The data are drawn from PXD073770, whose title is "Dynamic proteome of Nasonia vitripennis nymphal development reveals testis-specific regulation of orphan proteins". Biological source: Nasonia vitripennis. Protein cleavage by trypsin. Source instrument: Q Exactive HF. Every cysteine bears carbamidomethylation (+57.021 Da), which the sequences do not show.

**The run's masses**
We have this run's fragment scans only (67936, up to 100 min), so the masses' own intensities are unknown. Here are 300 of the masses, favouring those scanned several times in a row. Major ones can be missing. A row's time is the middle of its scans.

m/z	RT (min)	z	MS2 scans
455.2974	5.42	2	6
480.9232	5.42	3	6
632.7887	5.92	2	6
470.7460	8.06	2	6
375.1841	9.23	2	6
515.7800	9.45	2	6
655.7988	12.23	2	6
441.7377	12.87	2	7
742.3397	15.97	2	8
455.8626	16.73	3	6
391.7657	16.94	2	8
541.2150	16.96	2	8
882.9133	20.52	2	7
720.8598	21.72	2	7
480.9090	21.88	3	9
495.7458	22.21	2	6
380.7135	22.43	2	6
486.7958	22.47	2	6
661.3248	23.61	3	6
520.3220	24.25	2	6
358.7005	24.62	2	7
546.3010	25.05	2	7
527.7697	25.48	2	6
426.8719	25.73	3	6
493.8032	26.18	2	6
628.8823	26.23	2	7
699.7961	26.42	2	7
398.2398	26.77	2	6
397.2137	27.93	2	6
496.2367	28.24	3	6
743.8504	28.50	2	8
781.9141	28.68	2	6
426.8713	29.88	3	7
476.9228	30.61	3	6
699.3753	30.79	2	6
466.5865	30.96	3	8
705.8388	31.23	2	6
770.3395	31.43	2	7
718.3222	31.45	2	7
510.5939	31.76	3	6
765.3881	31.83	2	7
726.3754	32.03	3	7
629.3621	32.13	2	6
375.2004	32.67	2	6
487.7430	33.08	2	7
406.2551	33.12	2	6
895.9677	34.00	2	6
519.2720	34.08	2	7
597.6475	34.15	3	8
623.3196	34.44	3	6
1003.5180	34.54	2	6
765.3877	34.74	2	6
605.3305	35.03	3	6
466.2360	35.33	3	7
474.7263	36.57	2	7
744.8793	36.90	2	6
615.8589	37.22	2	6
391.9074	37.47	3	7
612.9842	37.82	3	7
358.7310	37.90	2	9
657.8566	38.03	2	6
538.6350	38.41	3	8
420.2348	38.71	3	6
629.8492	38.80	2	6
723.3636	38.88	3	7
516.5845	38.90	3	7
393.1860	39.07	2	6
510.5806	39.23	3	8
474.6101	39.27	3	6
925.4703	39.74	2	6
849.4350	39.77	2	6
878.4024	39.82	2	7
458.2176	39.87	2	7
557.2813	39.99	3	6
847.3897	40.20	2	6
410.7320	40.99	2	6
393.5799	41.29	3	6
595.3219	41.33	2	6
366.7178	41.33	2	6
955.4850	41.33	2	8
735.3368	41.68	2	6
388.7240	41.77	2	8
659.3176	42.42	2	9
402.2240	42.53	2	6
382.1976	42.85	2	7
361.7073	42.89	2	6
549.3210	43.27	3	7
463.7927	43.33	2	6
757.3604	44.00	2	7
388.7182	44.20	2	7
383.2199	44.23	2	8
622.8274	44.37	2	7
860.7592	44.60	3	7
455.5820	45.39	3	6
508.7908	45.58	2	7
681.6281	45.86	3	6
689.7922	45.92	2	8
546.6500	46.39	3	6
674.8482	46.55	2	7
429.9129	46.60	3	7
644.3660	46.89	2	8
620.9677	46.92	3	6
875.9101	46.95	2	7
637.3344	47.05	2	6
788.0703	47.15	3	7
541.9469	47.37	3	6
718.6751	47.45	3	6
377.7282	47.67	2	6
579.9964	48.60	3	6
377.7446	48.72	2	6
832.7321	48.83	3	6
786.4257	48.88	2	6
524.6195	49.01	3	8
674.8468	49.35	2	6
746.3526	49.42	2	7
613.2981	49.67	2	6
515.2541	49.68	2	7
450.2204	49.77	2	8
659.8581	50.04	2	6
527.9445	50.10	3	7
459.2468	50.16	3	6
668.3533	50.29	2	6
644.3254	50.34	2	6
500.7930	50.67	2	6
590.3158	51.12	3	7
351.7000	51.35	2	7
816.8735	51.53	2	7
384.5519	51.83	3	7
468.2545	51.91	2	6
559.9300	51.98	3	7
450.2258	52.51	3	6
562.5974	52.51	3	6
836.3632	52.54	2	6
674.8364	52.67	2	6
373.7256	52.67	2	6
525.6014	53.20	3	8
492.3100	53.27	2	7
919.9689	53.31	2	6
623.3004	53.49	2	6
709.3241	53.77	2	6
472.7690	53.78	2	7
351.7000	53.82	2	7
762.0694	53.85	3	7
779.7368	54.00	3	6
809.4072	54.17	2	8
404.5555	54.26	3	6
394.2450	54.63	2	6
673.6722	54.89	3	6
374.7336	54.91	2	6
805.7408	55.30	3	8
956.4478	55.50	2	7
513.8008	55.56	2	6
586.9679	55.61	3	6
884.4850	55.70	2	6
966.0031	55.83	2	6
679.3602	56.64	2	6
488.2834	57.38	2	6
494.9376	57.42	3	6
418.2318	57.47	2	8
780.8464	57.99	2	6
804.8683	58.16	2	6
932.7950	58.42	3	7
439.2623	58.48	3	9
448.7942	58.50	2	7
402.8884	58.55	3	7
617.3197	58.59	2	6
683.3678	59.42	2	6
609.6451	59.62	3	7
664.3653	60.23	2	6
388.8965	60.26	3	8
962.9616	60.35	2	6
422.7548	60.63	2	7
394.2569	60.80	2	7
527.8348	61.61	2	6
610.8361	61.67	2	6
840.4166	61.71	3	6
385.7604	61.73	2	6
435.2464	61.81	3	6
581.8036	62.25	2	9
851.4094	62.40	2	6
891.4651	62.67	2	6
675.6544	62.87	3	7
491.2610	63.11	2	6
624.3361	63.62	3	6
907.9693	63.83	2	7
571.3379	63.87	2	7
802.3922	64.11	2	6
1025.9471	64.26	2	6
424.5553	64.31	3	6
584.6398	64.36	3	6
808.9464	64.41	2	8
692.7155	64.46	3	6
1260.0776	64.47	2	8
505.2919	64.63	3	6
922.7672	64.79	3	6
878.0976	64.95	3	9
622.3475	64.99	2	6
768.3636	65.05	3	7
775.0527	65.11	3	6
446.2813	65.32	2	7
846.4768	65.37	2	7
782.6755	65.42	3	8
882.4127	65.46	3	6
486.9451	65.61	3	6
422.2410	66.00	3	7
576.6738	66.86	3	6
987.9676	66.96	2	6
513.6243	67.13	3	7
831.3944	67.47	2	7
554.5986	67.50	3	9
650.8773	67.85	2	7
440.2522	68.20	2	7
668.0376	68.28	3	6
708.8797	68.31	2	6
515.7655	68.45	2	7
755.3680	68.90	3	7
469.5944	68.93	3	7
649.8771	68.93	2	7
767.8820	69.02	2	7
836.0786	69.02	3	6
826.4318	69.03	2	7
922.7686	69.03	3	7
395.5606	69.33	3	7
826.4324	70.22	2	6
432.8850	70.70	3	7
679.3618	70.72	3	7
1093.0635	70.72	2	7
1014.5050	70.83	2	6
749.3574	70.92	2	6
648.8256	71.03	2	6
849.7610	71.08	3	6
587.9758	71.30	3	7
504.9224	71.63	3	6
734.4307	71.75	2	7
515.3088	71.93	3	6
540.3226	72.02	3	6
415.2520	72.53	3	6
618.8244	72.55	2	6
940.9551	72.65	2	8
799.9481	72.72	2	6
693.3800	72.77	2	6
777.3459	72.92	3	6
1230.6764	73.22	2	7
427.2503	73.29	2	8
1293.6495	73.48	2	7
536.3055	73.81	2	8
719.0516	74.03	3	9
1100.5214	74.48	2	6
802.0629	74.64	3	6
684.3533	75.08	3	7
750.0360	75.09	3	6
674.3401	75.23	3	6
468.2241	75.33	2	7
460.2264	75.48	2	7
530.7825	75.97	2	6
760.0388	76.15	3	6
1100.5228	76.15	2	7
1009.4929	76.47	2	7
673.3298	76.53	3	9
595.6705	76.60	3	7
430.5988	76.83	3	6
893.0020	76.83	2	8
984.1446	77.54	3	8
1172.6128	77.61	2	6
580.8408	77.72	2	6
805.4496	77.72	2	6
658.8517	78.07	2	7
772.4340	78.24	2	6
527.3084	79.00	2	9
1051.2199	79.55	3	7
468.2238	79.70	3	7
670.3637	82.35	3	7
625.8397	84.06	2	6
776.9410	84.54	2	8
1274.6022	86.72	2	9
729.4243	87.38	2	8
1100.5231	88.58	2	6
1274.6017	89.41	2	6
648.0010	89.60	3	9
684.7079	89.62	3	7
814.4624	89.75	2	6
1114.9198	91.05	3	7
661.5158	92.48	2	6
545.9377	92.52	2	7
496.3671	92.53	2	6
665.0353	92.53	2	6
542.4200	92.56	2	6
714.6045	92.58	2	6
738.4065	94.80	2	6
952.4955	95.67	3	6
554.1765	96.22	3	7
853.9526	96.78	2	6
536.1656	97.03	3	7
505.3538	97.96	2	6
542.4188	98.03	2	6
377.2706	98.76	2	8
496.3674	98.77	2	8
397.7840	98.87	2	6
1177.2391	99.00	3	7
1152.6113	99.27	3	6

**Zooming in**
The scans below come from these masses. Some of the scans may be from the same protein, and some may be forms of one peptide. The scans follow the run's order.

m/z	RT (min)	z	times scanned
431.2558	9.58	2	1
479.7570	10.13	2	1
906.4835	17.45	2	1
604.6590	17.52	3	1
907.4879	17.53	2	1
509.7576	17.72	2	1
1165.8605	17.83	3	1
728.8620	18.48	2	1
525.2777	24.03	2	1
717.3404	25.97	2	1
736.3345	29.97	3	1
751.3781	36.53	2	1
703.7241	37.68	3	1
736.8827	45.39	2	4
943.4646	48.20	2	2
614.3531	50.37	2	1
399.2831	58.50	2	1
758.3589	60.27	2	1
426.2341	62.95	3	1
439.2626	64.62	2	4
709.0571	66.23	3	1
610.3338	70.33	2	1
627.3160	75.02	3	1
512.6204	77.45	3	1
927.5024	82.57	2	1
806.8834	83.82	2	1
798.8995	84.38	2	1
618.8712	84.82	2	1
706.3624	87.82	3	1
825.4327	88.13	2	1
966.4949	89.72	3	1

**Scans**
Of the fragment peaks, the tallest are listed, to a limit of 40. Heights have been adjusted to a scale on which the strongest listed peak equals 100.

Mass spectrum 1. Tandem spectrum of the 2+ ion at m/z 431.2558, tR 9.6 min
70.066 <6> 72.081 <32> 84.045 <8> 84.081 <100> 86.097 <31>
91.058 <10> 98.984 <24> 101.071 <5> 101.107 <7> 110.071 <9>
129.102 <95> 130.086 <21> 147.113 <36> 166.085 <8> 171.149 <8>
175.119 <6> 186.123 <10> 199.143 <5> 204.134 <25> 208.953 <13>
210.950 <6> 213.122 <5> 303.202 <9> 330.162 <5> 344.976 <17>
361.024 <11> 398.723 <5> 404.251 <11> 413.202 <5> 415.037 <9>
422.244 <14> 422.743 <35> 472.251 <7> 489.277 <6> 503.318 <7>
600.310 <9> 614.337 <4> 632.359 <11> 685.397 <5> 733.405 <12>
Identified fragments: [(147.113, "y1 +K"), (204.134, "y2 +G"), (303.202, "y3 +V"), (404.251, "y4 +T"), (503.318, "y5 +V"), (632.359, "y6 +E"), (733.405, "y7 +T"), (129.102, "y1-H2O"), (130.086, "y1-NH3"), (186.123, "y2-H2O"), (213.122, "b2-NH3"), (101.107, "a1"), (422.743, "p-NH3 2+"), (72.081, "immonium V"), (84.045, "immonium E-H2O"), (84.081, "immonium K-NH3")]
Sequences that fit:
1) KTEVTVGK, 0.99

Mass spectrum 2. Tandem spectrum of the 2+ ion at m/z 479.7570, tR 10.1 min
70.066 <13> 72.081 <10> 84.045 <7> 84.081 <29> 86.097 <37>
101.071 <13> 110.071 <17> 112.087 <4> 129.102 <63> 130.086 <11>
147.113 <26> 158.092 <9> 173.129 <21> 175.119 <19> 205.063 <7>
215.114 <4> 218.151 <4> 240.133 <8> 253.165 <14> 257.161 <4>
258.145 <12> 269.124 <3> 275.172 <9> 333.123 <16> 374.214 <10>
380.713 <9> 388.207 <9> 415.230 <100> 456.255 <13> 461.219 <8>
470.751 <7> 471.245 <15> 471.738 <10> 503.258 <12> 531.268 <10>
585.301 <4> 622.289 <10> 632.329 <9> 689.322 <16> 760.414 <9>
Identified fragments: [(175.119, "y1 +R"), (374.214, "y4 +AAG"), (503.258, "y5 +E"), (689.322, "y7 +AD"), (456.255, "b4"), (585.301, "b5 +E"), (158.092, "y1-NH3"), (215.114, "y2-NH3"), (253.165, "b2-NH3"), (470.751, "p-H2O 2+"), (471.245, "p-NH3 2+"), (84.045, "immonium E-H2O"), (86.097, "immonium L/I"), (112.087, "immonium R-NH3")]
Sequences that fit:
1) IRADEAAGR, 0.99

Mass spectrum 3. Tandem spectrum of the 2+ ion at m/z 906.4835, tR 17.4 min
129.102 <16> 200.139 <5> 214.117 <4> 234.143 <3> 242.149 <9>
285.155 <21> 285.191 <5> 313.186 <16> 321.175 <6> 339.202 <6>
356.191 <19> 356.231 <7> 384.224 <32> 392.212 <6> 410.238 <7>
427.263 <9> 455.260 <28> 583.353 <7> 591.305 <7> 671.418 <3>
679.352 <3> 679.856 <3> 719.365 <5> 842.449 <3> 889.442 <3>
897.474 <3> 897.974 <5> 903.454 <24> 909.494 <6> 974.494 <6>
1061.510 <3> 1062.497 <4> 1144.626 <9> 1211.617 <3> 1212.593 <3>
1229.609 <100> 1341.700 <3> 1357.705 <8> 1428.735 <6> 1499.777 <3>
Identified fragments: [(234.143, "y2 +SK"), (321.175, "y3 +S"), (392.212, "y4 +A"), (591.305, "y7 +GAA"), (719.365, "y9 +GA"), (903.454, "y11 +PS"), (974.494, "y12 +A"), (1061.510, "y13 +S"), (1229.609, "y15 +PA"), (1357.705, "y16 +K"), (679.352, "y16 2+"), (1428.735, "y17 +A"), (1499.777, "y18 +A"), (242.149, "b3 +VAA"), (313.186, "b4 +A"), (384.224, "b5 +A"), (455.260, "b6 +A"), (583.353, "b7 +K"), (129.102, "y1-H2O"), (1212.593, "y15-NH3"), (285.191, "a4"), (427.263, "a6"), (897.474, "p-H2O 2+"), (897.974, "p-NH3 2+"), (200.139, "int(AK)"), (214.117, "int(AAA)"), (285.155, "int(AAAA)"), (679.856, "y16 2+ isotope")]
Sequences that fit:
1) VAAAAAKPASAPSGAGAAASSK, 0.99

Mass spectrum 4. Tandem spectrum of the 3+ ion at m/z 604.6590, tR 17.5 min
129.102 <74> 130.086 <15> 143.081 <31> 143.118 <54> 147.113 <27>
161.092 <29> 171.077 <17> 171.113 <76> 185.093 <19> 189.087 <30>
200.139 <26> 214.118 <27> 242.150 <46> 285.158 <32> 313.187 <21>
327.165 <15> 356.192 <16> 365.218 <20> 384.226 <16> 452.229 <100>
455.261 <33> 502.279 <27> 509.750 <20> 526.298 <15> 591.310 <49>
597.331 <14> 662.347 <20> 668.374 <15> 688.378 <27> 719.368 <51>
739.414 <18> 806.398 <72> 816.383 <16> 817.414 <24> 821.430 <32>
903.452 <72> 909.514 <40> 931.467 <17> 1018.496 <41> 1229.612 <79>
Same neutral mass as scan 3, at another charge and at about the same time. The peaks in common include that scan's b3, b4, b5, b6, y7, y9, y11 and y15.
Identified fragments: [(147.113, "y1 +K"), (161.092, "y3 2+ +SS"), (591.310, "y7"), (662.347, "y8 +A"), (719.368, "y9 +G"), (806.398, "y10 +S"), (903.452, "y11 +P"), (452.229, "y11 2+"), (1229.612, "y15"), (821.430, "y20 2+"), (171.113, "b2 +VA"), (242.150, "b3 +A"), (313.187, "b4 +A"), (384.226, "b5 +A"), (455.261, "b6 +A"), (909.514, "b11"), (129.102, "y1-H2O"), (130.086, "y1-NH3"), (143.118, "a2"), (143.081, "int(AA)"), (185.093, "int(PS)"), (200.139, "int(AK)"), (214.118, "int(AAA)"), (285.158, "int(AAAA)"), (327.165, "int(PASA)")]
Sequences that fit:
1) VAAAAAKPASAPSGAGAAASSK, 0.99
Apparently also in the isolation window: STSNESVHFAK, charge 2, m/z 603.79; its peaks: b2 189.087, y3 365.218, y4 502.279, y6 688.378, y7 817.414, y8 931.467, y9 1018.496

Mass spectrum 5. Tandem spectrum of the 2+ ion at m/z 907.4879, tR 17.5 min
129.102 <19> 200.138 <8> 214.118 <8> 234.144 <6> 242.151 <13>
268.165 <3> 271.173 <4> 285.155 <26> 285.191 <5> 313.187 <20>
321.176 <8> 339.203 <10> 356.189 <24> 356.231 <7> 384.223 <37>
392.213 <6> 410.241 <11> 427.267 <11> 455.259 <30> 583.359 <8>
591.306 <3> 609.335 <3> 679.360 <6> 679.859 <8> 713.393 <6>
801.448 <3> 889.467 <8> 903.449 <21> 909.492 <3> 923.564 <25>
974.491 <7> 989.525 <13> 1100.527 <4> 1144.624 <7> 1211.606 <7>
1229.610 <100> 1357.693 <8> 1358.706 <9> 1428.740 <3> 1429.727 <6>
Identified fragments: [(234.144, "y2 +SK"), (321.176, "y3 +S"), (392.213, "y4 +A"), (591.306, "y7 +GAA"), (903.449, "y11"), (974.491, "y12 +A"), (1229.610, "y15 +PAS"), (1357.693, "y16 +K"), (679.360, "y16 2+"), (1428.740, "y17 +A"), (242.151, "b3 +VAA"), (313.187, "b4 +A"), (384.223, "b5 +A"), (455.259, "b6 +A"), (583.359, "b7 +K"), (129.102, "y1-H2O"), (1211.606, "y15-H2O"), (285.191, "a4"), (356.231, "a5"), (427.267, "a6"), (200.138, "int(AK)"), (214.118, "int(AAA)"), (285.155, "int(AAAA)"), (679.859, "y16 2+ isotope"), (1358.706, "y16 isotope")]
Sequences that fit:
1) VAAAAAKPASAPSGAGAAASSK selected as M+2, 0.99

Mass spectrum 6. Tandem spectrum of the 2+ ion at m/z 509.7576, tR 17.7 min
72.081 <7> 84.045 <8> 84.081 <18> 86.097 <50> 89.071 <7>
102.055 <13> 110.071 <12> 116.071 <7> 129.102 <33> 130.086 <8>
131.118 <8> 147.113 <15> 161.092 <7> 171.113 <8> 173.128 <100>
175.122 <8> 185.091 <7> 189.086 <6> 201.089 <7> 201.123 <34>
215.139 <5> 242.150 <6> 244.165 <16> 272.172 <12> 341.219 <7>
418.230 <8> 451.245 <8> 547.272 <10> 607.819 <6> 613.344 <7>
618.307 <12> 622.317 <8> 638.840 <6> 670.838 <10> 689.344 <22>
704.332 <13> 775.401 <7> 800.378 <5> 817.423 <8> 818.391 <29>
Identified fragments: [(147.113, "y1 +K"), (244.165, "y2 +P"), (418.230, "y4 +SS"), (547.272, "y5 +E"), (618.307, "y6 +A"), (689.344, "y7 +A"), (818.391, "y8 +E"), (201.123, "b2 +SL"), (129.102, "y1-H2O"), (130.086, "y1-NH3"), (800.378, "y8-H2O"), (173.128, "a2"), (185.091, "int(SP)"), (201.089, "int(EA)"), (84.045, "immonium E-H2O"), (84.081, "immonium K-NH3"), (86.097, "immonium L/I"), (102.055, "immonium E")]
Sequences that fit:
1) SLEAAESSPK, 0.99

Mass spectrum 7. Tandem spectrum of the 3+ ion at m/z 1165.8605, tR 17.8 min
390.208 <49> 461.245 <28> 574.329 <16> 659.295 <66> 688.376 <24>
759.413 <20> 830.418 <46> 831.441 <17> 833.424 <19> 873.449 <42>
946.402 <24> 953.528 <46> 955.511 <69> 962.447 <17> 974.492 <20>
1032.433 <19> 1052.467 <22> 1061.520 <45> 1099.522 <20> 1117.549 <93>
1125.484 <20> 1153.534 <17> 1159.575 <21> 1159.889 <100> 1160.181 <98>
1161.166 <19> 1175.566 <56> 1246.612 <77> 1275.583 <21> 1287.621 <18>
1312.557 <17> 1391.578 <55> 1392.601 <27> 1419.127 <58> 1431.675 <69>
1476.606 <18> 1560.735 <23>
Identified fragments: none made
Sequences that fit: unknown

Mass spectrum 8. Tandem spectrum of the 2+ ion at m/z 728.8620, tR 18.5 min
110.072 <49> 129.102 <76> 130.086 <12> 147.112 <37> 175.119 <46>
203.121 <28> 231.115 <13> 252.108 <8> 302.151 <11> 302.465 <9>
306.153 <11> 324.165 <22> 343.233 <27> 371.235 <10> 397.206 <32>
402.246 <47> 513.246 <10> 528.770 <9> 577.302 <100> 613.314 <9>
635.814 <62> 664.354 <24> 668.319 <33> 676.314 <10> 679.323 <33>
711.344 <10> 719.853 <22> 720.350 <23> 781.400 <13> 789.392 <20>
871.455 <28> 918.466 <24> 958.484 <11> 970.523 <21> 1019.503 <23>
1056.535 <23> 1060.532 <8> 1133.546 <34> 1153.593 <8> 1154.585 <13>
Identified fragments: [(147.112, "y1 +K"), (397.206, "y3 +SY"), (668.319, "y6 +GVD"), (781.400, "y7 +I"), (918.466, "y8 +H"), (1019.503, "y9 +T"), (1133.546, "y10 +N"), (635.814, "y11 2+ +H"), (679.323, "y12 2+ +S"), (324.165, "b3 +VSH"), (676.314, "b6 +NTH"), (789.392, "b7 +I"), (1060.532, "b10 +GVD"), (129.102, "y1-H2O"), (130.086, "y1-NH3"), (306.153, "b3-H2O"), (719.853, "p-H2O 2+"), (720.350, "p-NH3 2+"), (252.108, "int(HN)"), (110.072, "immonium H")]
Sequences that fit:
1) VSHNTHIGVDSYK, 0.99

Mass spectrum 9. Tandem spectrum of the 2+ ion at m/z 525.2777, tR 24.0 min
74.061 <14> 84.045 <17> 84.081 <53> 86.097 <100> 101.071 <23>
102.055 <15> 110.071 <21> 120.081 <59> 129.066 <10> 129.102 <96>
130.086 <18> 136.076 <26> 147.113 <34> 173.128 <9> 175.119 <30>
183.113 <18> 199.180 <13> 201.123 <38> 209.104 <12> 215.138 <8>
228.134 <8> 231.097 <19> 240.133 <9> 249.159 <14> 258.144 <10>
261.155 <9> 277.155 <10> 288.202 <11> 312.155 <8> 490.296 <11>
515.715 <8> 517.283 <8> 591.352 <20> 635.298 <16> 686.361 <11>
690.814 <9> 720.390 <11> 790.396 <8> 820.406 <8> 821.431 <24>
Identified fragments: [(175.119, "y1 +R"), (288.202, "y2 +L"), (490.296, "y4 +TT"), (591.352, "y5 +T"), (720.390, "y6 +E"), (821.431, "y7 +T"), (312.155, "b3-H2O"), (102.055, "a1"), (201.123, "a2"), (74.061, "immonium T"), (84.045, "immonium E-H2O"), (86.097, "immonium L/I")]
Sequences that fit:
1) EVTETTTLR, 0.99

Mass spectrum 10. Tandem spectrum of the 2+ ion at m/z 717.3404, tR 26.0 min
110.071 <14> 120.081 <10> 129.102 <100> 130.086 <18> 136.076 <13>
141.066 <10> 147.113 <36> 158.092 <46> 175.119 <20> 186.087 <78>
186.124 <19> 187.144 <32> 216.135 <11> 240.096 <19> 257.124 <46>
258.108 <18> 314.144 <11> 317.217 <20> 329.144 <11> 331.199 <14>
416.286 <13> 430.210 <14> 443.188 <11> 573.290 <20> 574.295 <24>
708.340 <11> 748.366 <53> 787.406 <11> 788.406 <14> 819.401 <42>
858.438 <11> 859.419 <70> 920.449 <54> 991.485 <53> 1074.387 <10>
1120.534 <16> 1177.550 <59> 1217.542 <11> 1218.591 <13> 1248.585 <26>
Identified fragments: [(147.113, "y1 +K"), (317.217, "y3 +AV"), (416.286, "y4 +V"), (748.366, "y7 +GCD"), (819.401, "y8 +A"), (920.449, "y9 +T"), (991.485, "y10 +A"), (1120.534, "y11 +E"), (1177.550, "y12 +G"), (1248.585, "y13 +A"), (186.087, "b2 +NA"), (257.124, "b3 +A"), (314.144, "b4 +G"), (443.188, "b5 +E"), (129.102, "y1-H2O"), (130.086, "y1-NH3"), (240.096, "b3-NH3"), (158.092, "a2"), (258.108, "int(AGE)"), (329.144, "int(AAGE)")]
Sequences that fit:
1) NAAGEATAGCDVAVK, 0.99

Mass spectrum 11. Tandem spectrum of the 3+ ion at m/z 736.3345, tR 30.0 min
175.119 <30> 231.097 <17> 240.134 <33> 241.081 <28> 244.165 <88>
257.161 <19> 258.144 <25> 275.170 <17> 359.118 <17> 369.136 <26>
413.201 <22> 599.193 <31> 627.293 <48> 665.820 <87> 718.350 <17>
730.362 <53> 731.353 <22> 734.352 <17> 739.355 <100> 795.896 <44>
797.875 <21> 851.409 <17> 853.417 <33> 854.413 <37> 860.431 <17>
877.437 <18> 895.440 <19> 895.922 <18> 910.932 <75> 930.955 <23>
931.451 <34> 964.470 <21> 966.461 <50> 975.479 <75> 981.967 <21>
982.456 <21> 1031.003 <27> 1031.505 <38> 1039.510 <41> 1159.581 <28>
Identified fragments: [(175.119, "y1 +R"), (627.293, "y6"), (877.437, "y8 +HI"), (964.470, "y9 +S"), (665.820, "y13 2+"), (739.355, "y14 2+ +F"), (795.896, "y15 2+ +L"), (853.417, "y16 2+ +D"), (910.932, "y17 2+ +D"), (241.081, "b2-H2O"), (369.136, "b3-H2O"), (599.193, "b5-H2O"), (231.097, "a2"), (240.134, "int(ISG-H2O)"), (258.144, "int(ISG)"), (359.118, "int(QDD)")]
Sequences that fit:
1) EEQDDLFGATHSHISGGNHR, 0.90

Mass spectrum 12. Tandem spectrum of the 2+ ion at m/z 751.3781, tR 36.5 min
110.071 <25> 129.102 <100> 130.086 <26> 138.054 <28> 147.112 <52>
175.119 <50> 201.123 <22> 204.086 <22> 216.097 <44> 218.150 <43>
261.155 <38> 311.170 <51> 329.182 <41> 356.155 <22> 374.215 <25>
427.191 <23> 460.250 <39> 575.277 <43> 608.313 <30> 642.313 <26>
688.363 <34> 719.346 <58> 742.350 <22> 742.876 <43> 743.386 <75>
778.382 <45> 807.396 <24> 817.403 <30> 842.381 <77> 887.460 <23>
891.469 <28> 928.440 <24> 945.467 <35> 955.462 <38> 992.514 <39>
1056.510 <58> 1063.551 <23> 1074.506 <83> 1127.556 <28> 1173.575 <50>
Identified fragments: [(147.112, "y1 +K"), (261.155, "y2 +N"), (460.250, "y4 +AQ"), (575.277, "y5 +D"), (688.363, "y6 +I"), (817.403, "y7 +E"), (945.467, "y8 +Q"), (1074.506, "y9 +E"), (1173.575, "y10 +V"), (201.123, "b2 +IS"), (329.182, "b3 +Q"), (129.102, "y1-H2O"), (130.086, "y1-NH3"), (928.440, "y8-NH3"), (642.313, "y11-H2O 2+"), (311.170, "b3-H2O"), (216.097, "int(SQ)")]
Sequences that fit:
1) ISQVEQEIDAQNK, 0.99
Apparently also in the isolation window: AGTGSATLSM(+15.99)AYAGAR, charge 2, m/z 750.86; its peaks: y1 175.119, y4 374.215, y6 608.313, y8 842.381, y9 955.462, y10 1056.510, y11 1127.556

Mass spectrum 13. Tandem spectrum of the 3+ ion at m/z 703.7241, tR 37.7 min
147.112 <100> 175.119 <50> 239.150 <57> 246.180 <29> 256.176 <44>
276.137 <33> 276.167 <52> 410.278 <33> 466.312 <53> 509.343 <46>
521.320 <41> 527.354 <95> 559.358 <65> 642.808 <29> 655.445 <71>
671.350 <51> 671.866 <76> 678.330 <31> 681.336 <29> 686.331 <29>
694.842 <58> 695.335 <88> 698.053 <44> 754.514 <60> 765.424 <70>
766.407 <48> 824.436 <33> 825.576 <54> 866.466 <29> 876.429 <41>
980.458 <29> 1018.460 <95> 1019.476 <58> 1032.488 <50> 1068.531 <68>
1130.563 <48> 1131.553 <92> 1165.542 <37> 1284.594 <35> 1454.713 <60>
Identified fragments: [(147.112, "y1 +K"), (246.180, "y2 +V"), (527.354, "y5 +PAL"), (655.445, "y6 +K"), (754.514, "y7 +V"), (521.320, "y10 2+ +SEA"), (256.176, "b2 +VR"), (466.312, "b4 +PL"), (765.424, "b7 +PSD"), (866.466, "b8 +T"), (1068.531, "b10 +SD"), (1284.594, "b12 +SE"), (642.808, "b12 2+"), (678.330, "b13 2+ +A"), (1454.713, "b14 +V"), (239.150, "b2-NH3"), (698.053, "p-NH3 3+"), (410.278, "int(KPAL)")]
Sequences that fit:
1) VRPLPSDTSDSEAVKPALVK, 0.99

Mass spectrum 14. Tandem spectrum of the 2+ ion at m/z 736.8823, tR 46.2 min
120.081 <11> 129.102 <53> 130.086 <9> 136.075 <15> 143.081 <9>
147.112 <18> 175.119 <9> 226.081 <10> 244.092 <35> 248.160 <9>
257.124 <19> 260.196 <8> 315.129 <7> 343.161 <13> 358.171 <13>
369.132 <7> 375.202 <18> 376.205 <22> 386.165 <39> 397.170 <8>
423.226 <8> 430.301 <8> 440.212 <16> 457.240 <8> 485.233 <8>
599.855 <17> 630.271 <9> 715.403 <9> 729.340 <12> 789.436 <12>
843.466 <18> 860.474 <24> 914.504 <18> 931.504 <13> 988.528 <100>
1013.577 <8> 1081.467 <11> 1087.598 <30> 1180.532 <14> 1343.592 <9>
Identified fragments: [(147.112, "y1 +K"), (260.196, "y2 +L"), (430.301, "y4 +AV"), (789.436, "y7 +ETE"), (860.474, "y8 +A"), (931.504, "y9 +A"), (988.528, "y10 +G"), (1087.598, "y11 +V"), (143.081, "b2 +AA"), (257.124, "b3 +N"), (386.165, "b4 +E"), (485.233, "b5 +V"), (129.102, "y1-H2O"), (130.086, "y1-NH3"), (358.171, "a4"), (457.240, "a5"), (226.081, "int(NE-H2O)"), (244.092, "int(NE)"), (315.129, "int(ANE)"), (343.161, "int(NEV)")]
Sequences that fit:
1) AANEVGAAETEAVLK, 0.99
Apparently also in the isolation window: GGDTEVAGAGAAVELR, charge 2, m/z 736.87; its peaks: y1 175.119, b7 630.271, y7 715.403, y9 843.466, y10 914.504, y11 1013.577

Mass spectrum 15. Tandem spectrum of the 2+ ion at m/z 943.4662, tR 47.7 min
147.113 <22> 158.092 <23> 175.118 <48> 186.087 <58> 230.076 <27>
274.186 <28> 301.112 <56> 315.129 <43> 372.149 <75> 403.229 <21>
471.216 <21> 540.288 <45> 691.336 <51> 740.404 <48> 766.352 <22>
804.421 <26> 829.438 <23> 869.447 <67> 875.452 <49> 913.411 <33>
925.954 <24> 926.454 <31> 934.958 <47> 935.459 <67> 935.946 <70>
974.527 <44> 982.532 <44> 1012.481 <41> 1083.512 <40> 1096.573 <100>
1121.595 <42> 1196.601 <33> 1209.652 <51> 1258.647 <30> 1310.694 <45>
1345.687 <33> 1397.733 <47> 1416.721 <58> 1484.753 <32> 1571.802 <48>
Identified fragments: [(175.118, "y1 +R"), (274.186, "y2 +V"), (403.229, "y3 +E"), (540.288, "y4 +H"), (740.404, "y6 +SL"), (869.447, "y7 +E"), (982.532, "y8 +I"), (1096.573, "y9 +N"), (1209.652, "y10 +L"), (1310.694, "y11 +T"), (1397.733, "y12 +S"), (1484.753, "y13 +S"), (1571.802, "y14 +S"), (186.087, "b2 +NA"), (315.129, "b3 +E"), (158.092, "a2"), (934.958, "p-NH3 2+"), (935.459, "p-NH3 2+ isotope")]
Sequences that fit:
1) NAESSSTLNIESLHEVR, 0.99

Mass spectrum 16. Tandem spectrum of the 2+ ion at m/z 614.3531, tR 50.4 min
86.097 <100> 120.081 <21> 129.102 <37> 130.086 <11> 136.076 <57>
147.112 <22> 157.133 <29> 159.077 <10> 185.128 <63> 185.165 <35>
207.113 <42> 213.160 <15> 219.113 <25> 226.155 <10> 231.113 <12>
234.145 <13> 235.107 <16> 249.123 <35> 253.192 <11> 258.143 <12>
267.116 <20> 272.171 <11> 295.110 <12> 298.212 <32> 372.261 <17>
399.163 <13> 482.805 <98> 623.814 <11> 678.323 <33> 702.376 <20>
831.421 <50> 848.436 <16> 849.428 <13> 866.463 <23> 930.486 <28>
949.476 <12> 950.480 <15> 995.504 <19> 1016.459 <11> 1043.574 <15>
Identified fragments: [(147.112, "y1 +K"), (702.376, "y6"), (831.421, "y7 +E"), (930.486, "y8 +V"), (1043.574, "y9 +L"), (185.128, "b2 +IA"), (298.212, "b3 +L"), (129.102, "y1-H2O"), (130.086, "y1-NH3"), (258.143, "y2-NH3"), (157.133, "a2"), (86.097, "immonium L/I")]
Sequences that fit:
1) IALVEAENLQK, 0.99

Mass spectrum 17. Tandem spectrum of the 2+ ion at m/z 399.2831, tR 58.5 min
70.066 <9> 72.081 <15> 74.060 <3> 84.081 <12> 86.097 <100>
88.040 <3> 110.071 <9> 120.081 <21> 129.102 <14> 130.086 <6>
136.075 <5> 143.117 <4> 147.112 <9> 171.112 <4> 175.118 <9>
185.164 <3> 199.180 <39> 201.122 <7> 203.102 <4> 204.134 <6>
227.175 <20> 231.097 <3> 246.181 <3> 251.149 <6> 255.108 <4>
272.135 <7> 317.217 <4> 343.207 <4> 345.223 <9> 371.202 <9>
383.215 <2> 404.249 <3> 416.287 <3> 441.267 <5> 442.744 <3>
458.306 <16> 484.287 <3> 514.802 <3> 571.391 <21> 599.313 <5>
Identified fragments: [(175.118, "y1 +R"), (345.223, "y3 +VA"), (458.306, "y4 +I"), (571.391, "y5 +I"), (227.175, "b2 +LL"), (199.180, "a2"), (143.117, "int(VA-CO)"), (171.112, "int(VA)"), (72.081, "immonium V"), (86.097, "immonium L/I")]
Sequences that fit:
1) LLIIVAR, 0.55

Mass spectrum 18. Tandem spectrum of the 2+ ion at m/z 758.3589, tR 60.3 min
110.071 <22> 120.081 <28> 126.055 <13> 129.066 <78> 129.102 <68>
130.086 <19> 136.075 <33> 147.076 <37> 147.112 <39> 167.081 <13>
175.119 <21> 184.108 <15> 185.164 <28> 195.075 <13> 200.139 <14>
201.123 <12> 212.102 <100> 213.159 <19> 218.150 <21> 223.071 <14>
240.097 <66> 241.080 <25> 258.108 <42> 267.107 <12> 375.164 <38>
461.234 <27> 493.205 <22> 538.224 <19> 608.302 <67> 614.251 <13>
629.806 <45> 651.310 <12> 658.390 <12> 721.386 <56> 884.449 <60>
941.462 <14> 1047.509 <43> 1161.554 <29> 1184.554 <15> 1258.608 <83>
Identified fragments: [(147.112, "y1 +K"), (461.234, "y4 +NAE"), (608.302, "y5 +F"), (721.386, "y6 +I"), (884.449, "y7 +Y"), (1047.509, "y8 +Y"), (1161.554, "y9 +N"), (1258.608, "y10 +P"), (629.806, "y10 2+"), (258.108, "b2 +EQ"), (129.102, "y1-H2O"), (130.086, "y1-NH3"), (240.097, "b2-H2O"), (241.080, "b2-NH3"), (614.251, "b5-H2O"), (184.108, "int(PN-CO)"), (212.102, "int(PN)"), (375.164, "int(PNY)"), (538.224, "int(PNYY)"), (651.310, "int(PNYYI)"), (120.081, "immonium F"), (136.075, "immonium Y")]
Sequences that fit:
1) EQPNYYIFNAEK, 0.90
2) EQPNYYIFNEAK, 0.05
Two adjacent residues could be the other way round.

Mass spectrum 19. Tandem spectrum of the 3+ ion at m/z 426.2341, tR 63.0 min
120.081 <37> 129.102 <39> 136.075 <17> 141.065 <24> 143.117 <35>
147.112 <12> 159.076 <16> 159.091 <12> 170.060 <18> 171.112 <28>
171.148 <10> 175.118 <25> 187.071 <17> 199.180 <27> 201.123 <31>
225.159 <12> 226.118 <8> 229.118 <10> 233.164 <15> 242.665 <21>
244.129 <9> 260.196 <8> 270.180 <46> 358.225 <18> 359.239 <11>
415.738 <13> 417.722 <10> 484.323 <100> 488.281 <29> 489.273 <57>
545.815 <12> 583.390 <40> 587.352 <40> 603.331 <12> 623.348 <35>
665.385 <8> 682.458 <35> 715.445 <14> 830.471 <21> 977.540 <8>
Identified fragments: [(175.118, "y1 +R"), (359.239, "y3 +AL"), (488.281, "y4 +E"), (587.352, "y5 +V"), (715.445, "y6 +K"), (358.225, "y6 2+"), (830.471, "y7 +D"), (415.738, "y7 2+"), (977.540, "y8 +F"), (489.273, "y8 2+"), (545.815, "y9 2+ +I"), (603.331, "y10 2+ +D"), (187.071, "b2 +AD"), (159.076, "a2"), (120.081, "immonium F")]
Sequences that fit:
1) ADIFDKVEALR, 0.99
Apparently also in the isolation window: GLVVPVLR, charge 2, m/z 426.79; its peaks: b2 171.112, b3 270.180, y4 484.323, y5 583.390, y6 682.458

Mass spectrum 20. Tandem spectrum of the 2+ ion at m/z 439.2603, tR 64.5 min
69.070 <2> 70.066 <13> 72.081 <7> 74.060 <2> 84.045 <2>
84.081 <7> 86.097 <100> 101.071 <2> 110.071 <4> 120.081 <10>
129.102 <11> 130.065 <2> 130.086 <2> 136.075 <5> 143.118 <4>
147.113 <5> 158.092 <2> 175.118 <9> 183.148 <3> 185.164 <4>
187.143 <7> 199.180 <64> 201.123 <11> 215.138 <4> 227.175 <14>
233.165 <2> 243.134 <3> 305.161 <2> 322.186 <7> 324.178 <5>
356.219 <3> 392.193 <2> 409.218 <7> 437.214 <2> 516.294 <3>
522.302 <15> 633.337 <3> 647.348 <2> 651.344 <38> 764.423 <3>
Identified fragments: [(175.118, "y1 +R"), (322.186, "y2 +F"), (409.218, "y3 +S"), (522.302, "y4 +L"), (651.344, "y5 +E"), (764.423, "y6 +I"), (227.175, "b2 +LI"), (356.219, "b3 +E"), (158.092, "y1-NH3"), (305.161, "y2-NH3"), (392.193, "y3-NH3"), (633.337, "y5-H2O"), (199.180, "a2"), (201.123, "int(LS)"), (215.138, "int(IE-CO)"), (243.134, "int(IE)"), (84.045, "immonium E-H2O"), (86.097, "immonium L/I"), (120.081, "immonium F")]
Sequences that fit:
1) LIELSFR, 0.99

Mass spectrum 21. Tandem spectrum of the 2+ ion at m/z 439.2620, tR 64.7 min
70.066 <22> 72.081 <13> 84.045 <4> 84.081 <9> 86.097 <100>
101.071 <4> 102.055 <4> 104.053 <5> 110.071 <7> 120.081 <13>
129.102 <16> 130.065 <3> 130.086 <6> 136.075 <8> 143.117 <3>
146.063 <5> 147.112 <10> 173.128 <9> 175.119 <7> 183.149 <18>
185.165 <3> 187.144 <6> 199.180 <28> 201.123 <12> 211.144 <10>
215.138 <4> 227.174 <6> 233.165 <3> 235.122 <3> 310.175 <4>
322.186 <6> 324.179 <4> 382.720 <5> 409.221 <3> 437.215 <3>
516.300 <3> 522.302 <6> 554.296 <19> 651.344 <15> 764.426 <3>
Same precursor as scan 20 and at about the same time. The peaks in common include scan 20's b2, y1, y2, y3, y4, y5 and y6.
Identified fragments: [(175.119, "y1 +R"), (322.186, "y2 +F"), (409.221, "y3 +S"), (522.302, "y4 +L"), (651.344, "y5 +E"), (764.426, "y6 +I"), (382.720, "y6 2+"), (227.174, "b2 +LI"), (199.180, "a2"), (173.128, "int(LS-CO)"), (201.123, "int(LS)"), (84.045, "immonium E-H2O"), (86.097, "immonium L/I"), (102.055, "immonium E"), (120.081, "immonium F")]
Sequences that fit:
1) LIELSFR, 0.98

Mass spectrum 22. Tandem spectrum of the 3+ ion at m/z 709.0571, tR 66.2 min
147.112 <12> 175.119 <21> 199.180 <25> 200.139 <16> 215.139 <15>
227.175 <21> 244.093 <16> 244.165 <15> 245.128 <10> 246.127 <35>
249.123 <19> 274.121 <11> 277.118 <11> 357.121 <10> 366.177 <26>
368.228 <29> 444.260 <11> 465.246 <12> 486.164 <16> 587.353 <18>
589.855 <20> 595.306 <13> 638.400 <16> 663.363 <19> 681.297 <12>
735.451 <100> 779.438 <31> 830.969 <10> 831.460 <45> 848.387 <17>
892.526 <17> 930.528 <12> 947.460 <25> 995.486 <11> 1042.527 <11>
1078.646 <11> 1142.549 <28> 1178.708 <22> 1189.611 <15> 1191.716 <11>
Identified fragments: [(175.119, "y1 +R"), (638.400, "y6"), (735.451, "y7 +P"), (368.228, "y7 2+"), (1178.708, "y11"), (589.855, "y11 2+"), (830.969, "y15 2+"), (366.177, "b3 +EVH"), (465.246, "b4 +V"), (848.387, "b7 +YYG"), (947.460, "b8 +V"), (444.260, "int(PFAK)")]
Sequences that fit:
1) EVHVYYGVPFAKPPVGPLR, 0.90

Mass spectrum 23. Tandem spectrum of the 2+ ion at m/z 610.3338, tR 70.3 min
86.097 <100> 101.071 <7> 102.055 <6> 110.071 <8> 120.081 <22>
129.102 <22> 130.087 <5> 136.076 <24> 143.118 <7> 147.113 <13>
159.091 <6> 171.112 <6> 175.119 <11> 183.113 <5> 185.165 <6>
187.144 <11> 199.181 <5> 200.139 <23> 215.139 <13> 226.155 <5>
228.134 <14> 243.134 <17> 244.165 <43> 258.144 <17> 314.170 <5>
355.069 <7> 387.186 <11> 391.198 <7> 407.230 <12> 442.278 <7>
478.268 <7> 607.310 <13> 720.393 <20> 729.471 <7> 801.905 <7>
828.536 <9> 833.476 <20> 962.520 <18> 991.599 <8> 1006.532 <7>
Identified fragments: [(147.113, "y1 +K"), (244.165, "y2 +P"), (407.230, "y3 +Y"), (478.268, "y4 +A"), (607.310, "y5 +E"), (720.393, "y6 +L"), (833.476, "y7 +L"), (962.520, "y8 +E"), (258.144, "b3 +SGL"), (387.186, "b4 +E"), (129.102, "y1-H2O"), (130.087, "y1-NH3"), (226.155, "y2-H2O"), (143.118, "int(GL-CO)"), (171.112, "int(GL)"), (215.139, "int(LE-CO)"), (243.134, "int(LE)"), (314.170, "int(LEA)"), (86.097, "immonium L/I"), (102.055, "immonium E"), (136.076, "immonium Y")]
Sequences that fit:
1) SGLELLEAYPK, 0.99

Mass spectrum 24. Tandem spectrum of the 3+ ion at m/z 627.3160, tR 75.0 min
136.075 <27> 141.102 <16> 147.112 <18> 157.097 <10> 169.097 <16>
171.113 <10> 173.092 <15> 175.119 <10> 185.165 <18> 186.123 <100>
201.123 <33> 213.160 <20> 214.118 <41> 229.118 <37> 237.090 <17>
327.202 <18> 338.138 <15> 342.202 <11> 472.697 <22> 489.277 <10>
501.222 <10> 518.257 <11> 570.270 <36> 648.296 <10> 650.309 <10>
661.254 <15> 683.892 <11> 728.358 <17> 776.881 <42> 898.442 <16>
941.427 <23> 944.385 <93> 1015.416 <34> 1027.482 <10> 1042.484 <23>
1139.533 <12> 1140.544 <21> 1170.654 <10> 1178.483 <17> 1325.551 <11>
Identified fragments: [(175.119, "y1 +R"), (648.296, "y5"), (898.442, "y7 +HL"), (1027.482, "y8 +E"), (728.358, "y12 2+"), (776.881, "y13 2+ +P"), (518.257, "y13 3+"), (229.118, "b2 +EV"), (201.123, "a2"), (342.202, "int(DIL)")]
Sequences that fit:
1) EVVPSDILEHLQDTER, 0.99
Apparently also in the isolation window: NVLVEFYAPWCGHCK, charge 3, m/z 627.29; its peaks: y1 147.112, b2 214.118, b3 327.202, y4 501.222, y5 661.254, y7 944.385, y9 1178.483, y10 1325.551

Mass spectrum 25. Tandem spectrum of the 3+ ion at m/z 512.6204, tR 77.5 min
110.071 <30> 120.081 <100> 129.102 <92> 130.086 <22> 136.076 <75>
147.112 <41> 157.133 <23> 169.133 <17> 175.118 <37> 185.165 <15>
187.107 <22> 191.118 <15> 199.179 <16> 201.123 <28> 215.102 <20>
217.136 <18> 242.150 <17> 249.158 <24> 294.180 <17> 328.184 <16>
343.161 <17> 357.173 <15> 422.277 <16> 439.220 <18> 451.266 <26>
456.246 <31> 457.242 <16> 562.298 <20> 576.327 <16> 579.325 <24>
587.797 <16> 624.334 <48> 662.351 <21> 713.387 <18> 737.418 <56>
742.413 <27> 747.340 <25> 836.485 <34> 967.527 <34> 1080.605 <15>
Identified fragments: [(147.112, "y1 +K"), (422.277, "y3 +FK"), (624.334, "y5 +SD"), (737.418, "y6 +L"), (836.485, "y7 +V"), (967.527, "y8 +M"), (1080.605, "y9 +I"), (242.150, "b2 +IQ"), (357.173, "b3 +D"), (456.246, "b4 +V"), (129.102, "y1-H2O"), (130.086, "y1-NH3"), (439.220, "b4-NH3"), (328.184, "int(DVI)"), (343.161, "int(QDV)"), (120.081, "immonium F")]
Sequences that fit:
1) IQDVIMVLSDFKK, 0.99

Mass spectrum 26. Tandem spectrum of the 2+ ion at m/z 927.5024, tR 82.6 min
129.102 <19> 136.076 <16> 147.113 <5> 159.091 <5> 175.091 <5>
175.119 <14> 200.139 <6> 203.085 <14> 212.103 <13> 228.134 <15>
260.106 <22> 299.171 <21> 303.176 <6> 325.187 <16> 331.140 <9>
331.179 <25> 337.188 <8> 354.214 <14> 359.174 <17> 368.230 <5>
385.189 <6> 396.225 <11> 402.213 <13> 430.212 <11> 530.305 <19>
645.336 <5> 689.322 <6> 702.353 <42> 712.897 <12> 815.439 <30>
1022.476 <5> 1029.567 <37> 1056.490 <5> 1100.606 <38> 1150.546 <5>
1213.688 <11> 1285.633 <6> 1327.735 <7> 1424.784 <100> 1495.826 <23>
Identified fragments: [(175.119, "y1 +R"), (303.176, "y3 +GA"), (530.305, "y5 +QV"), (645.336, "y6 +D"), (702.353, "y7 +G"), (815.439, "y8 +I"), (1029.567, "y10 +TL"), (1100.606, "y11 +A"), (1213.688, "y12 +L"), (1327.735, "y13 +N"), (1424.784, "y14 +P"), (712.897, "y14 2+"), (1495.826, "y15 +A"), (203.085, "b2 +MA"), (260.106, "b3 +G"), (359.174, "b4 +V"), (430.212, "b5 +A"), (175.091, "a2"), (331.179, "a4"), (200.139, "int(NL-CO)"), (212.103, "int(PN)"), (228.134, "int(NL)"), (299.171, "int(NLA)"), (325.187, "int(PNL)"), (396.225, "int(APNL)")]
Sequences that fit:
1) MAGVAPNLATLIGDQVGAR, 0.99

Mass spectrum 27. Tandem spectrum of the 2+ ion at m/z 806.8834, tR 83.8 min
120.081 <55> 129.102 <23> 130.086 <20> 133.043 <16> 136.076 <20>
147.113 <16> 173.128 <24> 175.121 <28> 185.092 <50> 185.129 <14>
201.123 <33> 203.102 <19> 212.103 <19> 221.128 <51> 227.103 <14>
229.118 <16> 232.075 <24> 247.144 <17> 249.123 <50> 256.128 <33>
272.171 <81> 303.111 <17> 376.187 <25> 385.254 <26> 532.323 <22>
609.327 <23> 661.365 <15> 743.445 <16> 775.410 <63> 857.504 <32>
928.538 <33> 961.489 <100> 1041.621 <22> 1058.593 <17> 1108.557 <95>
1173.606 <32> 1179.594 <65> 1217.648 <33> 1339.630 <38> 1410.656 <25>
Identified fragments: [(175.121, "y1 +R"), (272.171, "y2 +P"), (385.254, "y3 +L"), (532.323, "y4 +F"), (661.365, "y5 +E"), (775.410, "y6 +N"), (961.489, "y7 +W"), (1108.557, "y8 +F"), (1179.594, "y9 +A"), (1339.630, "y10 +C"), (1410.656, "y11 +A"), (203.102, "b2 +TT"), (185.092, "b2-H2O"), (256.128, "b3-H2O"), (232.075, "int(AC)"), (303.111, "int(ACA)"), (120.081, "immonium F"), (133.043, "immonium C(cam)")]
Sequences that fit:
1) TTACAFWNEFLPR, 0.99

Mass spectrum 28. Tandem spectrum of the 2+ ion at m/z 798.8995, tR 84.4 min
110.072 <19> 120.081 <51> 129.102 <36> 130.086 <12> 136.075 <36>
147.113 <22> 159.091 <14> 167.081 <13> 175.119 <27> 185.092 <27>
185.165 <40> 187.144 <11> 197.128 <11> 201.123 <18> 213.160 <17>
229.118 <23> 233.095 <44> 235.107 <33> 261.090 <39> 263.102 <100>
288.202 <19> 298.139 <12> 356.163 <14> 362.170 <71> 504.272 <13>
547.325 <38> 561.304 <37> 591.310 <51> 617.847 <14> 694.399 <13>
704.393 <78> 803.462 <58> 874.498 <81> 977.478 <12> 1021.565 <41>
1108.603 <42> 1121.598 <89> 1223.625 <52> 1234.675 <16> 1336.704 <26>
Identified fragments: [(175.119, "y1 +R"), (288.202, "y2 +L"), (504.272, "y4 +SE"), (591.310, "y5 +S"), (704.393, "y6 +I"), (803.462, "y7 +V"), (874.498, "y8 +A"), (1021.565, "y9 +F"), (1108.603, "y10 +S"), (1223.625, "y11 +D"), (1336.704, "y12 +L"), (261.090, "b2 +EM"), (356.163, "b3-H2O"), (233.095, "a2"), (185.165, "int(VI-CO)"), (201.123, "int(IS)"), (213.160, "int(VI)"), (229.118, "int(LD)"), (235.107, "int(SF)"), (120.081, "immonium F")]
Sequences that fit:
1) EMLDSFAVISSELR, 0.99

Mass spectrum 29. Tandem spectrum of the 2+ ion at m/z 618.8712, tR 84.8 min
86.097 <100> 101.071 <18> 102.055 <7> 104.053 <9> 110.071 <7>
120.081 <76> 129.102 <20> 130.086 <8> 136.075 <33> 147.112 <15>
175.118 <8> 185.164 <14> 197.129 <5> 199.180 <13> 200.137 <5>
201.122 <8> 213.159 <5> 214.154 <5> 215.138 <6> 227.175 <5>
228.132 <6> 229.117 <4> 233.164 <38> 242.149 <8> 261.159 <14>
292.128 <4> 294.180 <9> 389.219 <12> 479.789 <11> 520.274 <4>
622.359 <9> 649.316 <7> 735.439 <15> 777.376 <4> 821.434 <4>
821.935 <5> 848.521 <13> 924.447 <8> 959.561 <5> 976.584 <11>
Identified fragments: [(147.112, "y1 +K"), (294.180, "y2 +F"), (622.359, "y5 +NTI"), (735.439, "y6 +I"), (848.521, "y7 +I"), (976.584, "y8 +Q"), (261.159, "b2 +FL"), (389.219, "b3 +Q"), (129.102, "y1-H2O"), (130.086, "y1-NH3"), (959.561, "y8-NH3"), (479.789, "y8-H2O 2+"), (233.164, "a2"), (197.129, "int(TI-H2O)"), (199.180, "int(II-CO)"), (200.137, "int(IN-CO)"), (214.154, "int(LQ-CO)"), (215.138, "int(TI)"), (227.175, "int(II)"), (228.132, "int(IN)"), (242.149, "int(LQ)"), (86.097, "immonium L/I"), (101.071, "immonium Q"), (120.081, "immonium F")]
Sequences that fit:
1) FLQIINTIFK, 0.99

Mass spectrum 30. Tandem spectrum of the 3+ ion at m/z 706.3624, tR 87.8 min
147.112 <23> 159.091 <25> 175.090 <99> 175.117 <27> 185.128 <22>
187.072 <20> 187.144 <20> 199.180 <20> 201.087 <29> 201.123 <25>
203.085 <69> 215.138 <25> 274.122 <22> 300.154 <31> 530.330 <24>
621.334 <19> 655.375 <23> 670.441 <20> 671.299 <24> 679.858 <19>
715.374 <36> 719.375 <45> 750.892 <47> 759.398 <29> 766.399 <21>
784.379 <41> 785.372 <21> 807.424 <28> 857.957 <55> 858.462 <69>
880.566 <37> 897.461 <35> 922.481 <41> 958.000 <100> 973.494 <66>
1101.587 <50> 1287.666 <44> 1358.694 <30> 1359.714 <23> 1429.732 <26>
Identified fragments: [(175.117, "y1 +R"), (530.330, "y4 +LLE"), (759.398, "y6 +ND"), (858.462, "y7 +V"), (973.494, "y8 +D"), (1101.587, "y9 +K"), (1287.666, "y10 +W"), (679.858, "y11 2+ +A"), (1429.732, "y12 +A"), (715.374, "y12 2+"), (750.892, "y13 2+ +A"), (857.957, "y15 2+ +TL"), (922.481, "y16 2+ +E"), (958.000, "y17 2+ +A"), (203.085, "b2 +AM"), (274.122, "b3 +A"), (785.372, "b15-H2O 2+"), (175.090, "a2"), (185.128, "int(LA)"), (187.144, "int(TL-CO)"), (201.087, "int(AE)"), (215.138, "int(TL)"), (159.091, "immonium W")]
Sequences that fit:
1) AMAETLAAAWKDVNDLLER, 0.99

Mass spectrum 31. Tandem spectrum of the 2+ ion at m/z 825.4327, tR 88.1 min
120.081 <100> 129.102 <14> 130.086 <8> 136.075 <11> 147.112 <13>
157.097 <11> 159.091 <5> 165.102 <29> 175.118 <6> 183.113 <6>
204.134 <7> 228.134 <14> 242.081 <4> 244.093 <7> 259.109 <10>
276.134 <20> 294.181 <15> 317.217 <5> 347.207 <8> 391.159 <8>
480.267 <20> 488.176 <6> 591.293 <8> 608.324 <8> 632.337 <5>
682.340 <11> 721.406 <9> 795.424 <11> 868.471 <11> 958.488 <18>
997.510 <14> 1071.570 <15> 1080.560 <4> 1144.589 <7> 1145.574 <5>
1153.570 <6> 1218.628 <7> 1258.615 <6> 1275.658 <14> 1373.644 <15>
Identified fragments: [(147.112, "y1 +K"), (204.134, "y2 +G"), (317.217, "y3 +L"), (682.340, "y6 +SDY"), (795.424, "y7 +L"), (958.488, "y8 +Y"), (1071.570, "y9 +L"), (1218.628, "y10 +F"), (1275.658, "y11 +G"), (157.097, "b2 +VG"), (228.134, "b3 +A"), (130.086, "y1-NH3"), (129.102, "a2"), (120.081, "immonium F"), (136.075, "immonium Y")]
Sequences that fit:
1) VGAFGFLYLSDYLGK, 0.99
Apparently also in the isolation window: FQDNFEFLQWFK, charge 2, m/z 824.89; its peaks: b2 276.134, y2 294.181, b3 391.159, y5 721.406, y6 868.471, y7 997.510, y9 1258.615, y10 1373.644

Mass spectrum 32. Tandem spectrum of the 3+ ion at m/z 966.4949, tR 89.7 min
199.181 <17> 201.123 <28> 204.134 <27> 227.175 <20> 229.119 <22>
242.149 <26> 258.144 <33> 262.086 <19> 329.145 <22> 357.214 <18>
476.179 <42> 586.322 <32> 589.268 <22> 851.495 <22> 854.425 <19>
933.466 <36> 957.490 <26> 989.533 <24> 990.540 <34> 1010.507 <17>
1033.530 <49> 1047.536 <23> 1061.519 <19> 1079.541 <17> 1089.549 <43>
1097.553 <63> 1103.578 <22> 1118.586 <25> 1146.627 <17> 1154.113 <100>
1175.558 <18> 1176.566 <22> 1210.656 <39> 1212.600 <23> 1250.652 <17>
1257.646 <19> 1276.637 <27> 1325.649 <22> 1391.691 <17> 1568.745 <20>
Identified fragments: [(854.425, "y7"), (1097.553, "y9 +KD"), (1325.649, "y11 +LD"), (1568.745, "y13 +DQ"), (933.466, "y16 2+ +ALL"), (1033.530, "y18 2+ +SI"), (1154.113, "y20 2+ +IQ"), (1210.656, "y21 2+ +I"), (329.145, "b3 +VDN"), (476.179, "b4 +M(+15.99)"), (589.268, "b5 +I"), (1079.541, "y9-H2O"), (199.181, "int(II-CO)"), (201.123, "int(SI)"), (227.175, "int(II)"), (229.119, "int(LD)"), (242.149, "int(IQ)"), (262.086, "int(NM(+15.99))"), (357.214, "int(LDK)")]
Sequences that fit:
1) VDNM(+15.99)IIQSIALLDQLDKDVNTFSMR selected as M+2, 0.90

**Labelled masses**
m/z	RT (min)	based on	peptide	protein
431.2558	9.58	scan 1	KTEVTVGK	Ig-like domain-containing protein (A0A7M7QQW0)
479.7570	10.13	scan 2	IRADEAAGR	Ig-like domain-containing protein (A0A7M7QQW0)
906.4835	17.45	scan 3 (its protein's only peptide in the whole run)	VAAAAAKPASAPSGAGAAASSK	28S ribosomal protein S36, mitochondrial (A0A7M7GAC0) (rests on one peptide)
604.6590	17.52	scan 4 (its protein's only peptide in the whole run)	VAAAAAKPASAPSGAGAAASSK	28S ribosomal protein S36, mitochondrial (A0A7M7GAC0) (rests on one peptide)
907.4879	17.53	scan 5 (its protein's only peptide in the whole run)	VAAAAAKPASAPSGAGAAASSK selected as M+2	28S ribosomal protein S36, mitochondrial (A0A7M7GAC0) (rests on one peptide)
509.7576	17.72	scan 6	SLEAAESSPK	Ig-like domain-containing protein (A0A7M7QQW0)
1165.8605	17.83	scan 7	not assigned	-
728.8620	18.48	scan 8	VSHNTHIGVDSYK	Ig-like domain-containing protein (A0A7M7QQW0)
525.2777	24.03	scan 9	EVTETTTLR	Ig-like domain-containing protein (A0A7M7QQW0)
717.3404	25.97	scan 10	NAAGEATAGCDVAVK	Ig-like domain-containing protein (A0A7M7QQW0)
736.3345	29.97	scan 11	EEQDDLFGATHSHISGGNHR	Carboxylic ester hydrolase (A0A7M7G7J1)
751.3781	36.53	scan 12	ISQVEQEIDAQNK	Ig-like domain-containing protein (A0A7M7QQW0)
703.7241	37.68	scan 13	VRPLPSDTSDSEAVKPALVK	Ig-like domain-containing protein (A0A7M7QQW0)
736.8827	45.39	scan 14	AANEVGAAETEAVLK	Ig-like domain-containing protein (A0A7M7QQW0)
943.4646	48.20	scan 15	NAESSSTLNIESLHEVR	Ig-like domain-containing protein (A0A7M7QQW0)
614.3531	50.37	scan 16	IALVEAENLQK	Ig-like domain-containing protein (A0A7M7QQW0)
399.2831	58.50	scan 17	LLIIVAR (uncertain)	Ig-like domain-containing protein (A0A7M7QQW0), if the peptide is right
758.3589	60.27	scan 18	EQPNYYIFNAEK	Carboxylic ester hydrolase (A0A7M7G7J1)
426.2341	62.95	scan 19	ADIFDKVEALR	Ig-like domain-containing protein (A0A7M7QQW0)
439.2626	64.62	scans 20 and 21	LIELSFR	Ig-like domain-containing protein (A0A7M7QQW0)
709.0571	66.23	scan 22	EVHVYYGVPFAKPPVGPLR	Carboxylic ester hydrolase (A0A7M7G7J1)
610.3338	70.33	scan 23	SGLELLEAYPK	Ig-like domain-containing protein (A0A7M7QQW0)
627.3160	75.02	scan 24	EVVPSDILEHLQDTER	Ig-like domain-containing protein (A0A7M7QQW0)
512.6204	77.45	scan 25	IQDVIMVLSDFKK	SAM-dependent MTase RsmB/NOP-type domain-containing protein (A0A7M7G9R1)
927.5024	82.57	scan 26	MAGVAPNLATLIGDQVGAR	Nucleolar protein 56 (A0A7M7IWG8)
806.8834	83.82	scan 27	TTACAFWNEFLPR	Carboxylic ester hydrolase (A0A7M7G7J1)
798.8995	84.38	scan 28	EMLDSFAVISSELR	Ig-like domain-containing protein (A0A7M7QQW0)
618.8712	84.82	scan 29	FLQIINTIFK	Carboxylic ester hydrolase (A0A7M7G7J1)
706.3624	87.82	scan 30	AMAETLAAAWKDVNDLLER	Ig-like domain-containing protein (A0A7M7QQW0)
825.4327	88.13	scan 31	VGAFGFLYLSDYLGK	Carboxylic ester hydrolase (A0A7M7G7J1)
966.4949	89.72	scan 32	VDNM(+15.99)IIQSIALLDQLDKDVNTFSMR selected as M+2	Nucleolar protein 56 (A0A7M7IWG8)

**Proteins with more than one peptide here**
- Scans 1, 2, 6, 8, 9, 10, 12, 13, 14, 15, 16, 19, 20, 21, 23, 24, 28 and 30: 17 peptides of Ig-like domain-containing protein (A0A7M7QQW0). These scans cover residues 932-953, 1199-1217, 1330-1336, 1619-1645, 1888-1917, 2054-2061, 2181-2194, 2263-2273, 2437-2451, 2616-2635, 2646-2680 and 2781-2790 of its 4914 residues. Scan 17 may belong here too.
- Scans 11, 18, 22, 27, 29 and 31: 6 peptides of Carboxylic ester hydrolase (A0A7M7G7J1). These scans cover residues 25-44, 80-98, 218-232, 428-437, 571-582 and 591-603 of its 664 residues.
- Scans 26 and 32: 2 peptides of Nucleolar protein 56 (A0A7M7IWG8). These scans cover residues 166-190 and 291-309 of its 499 residues.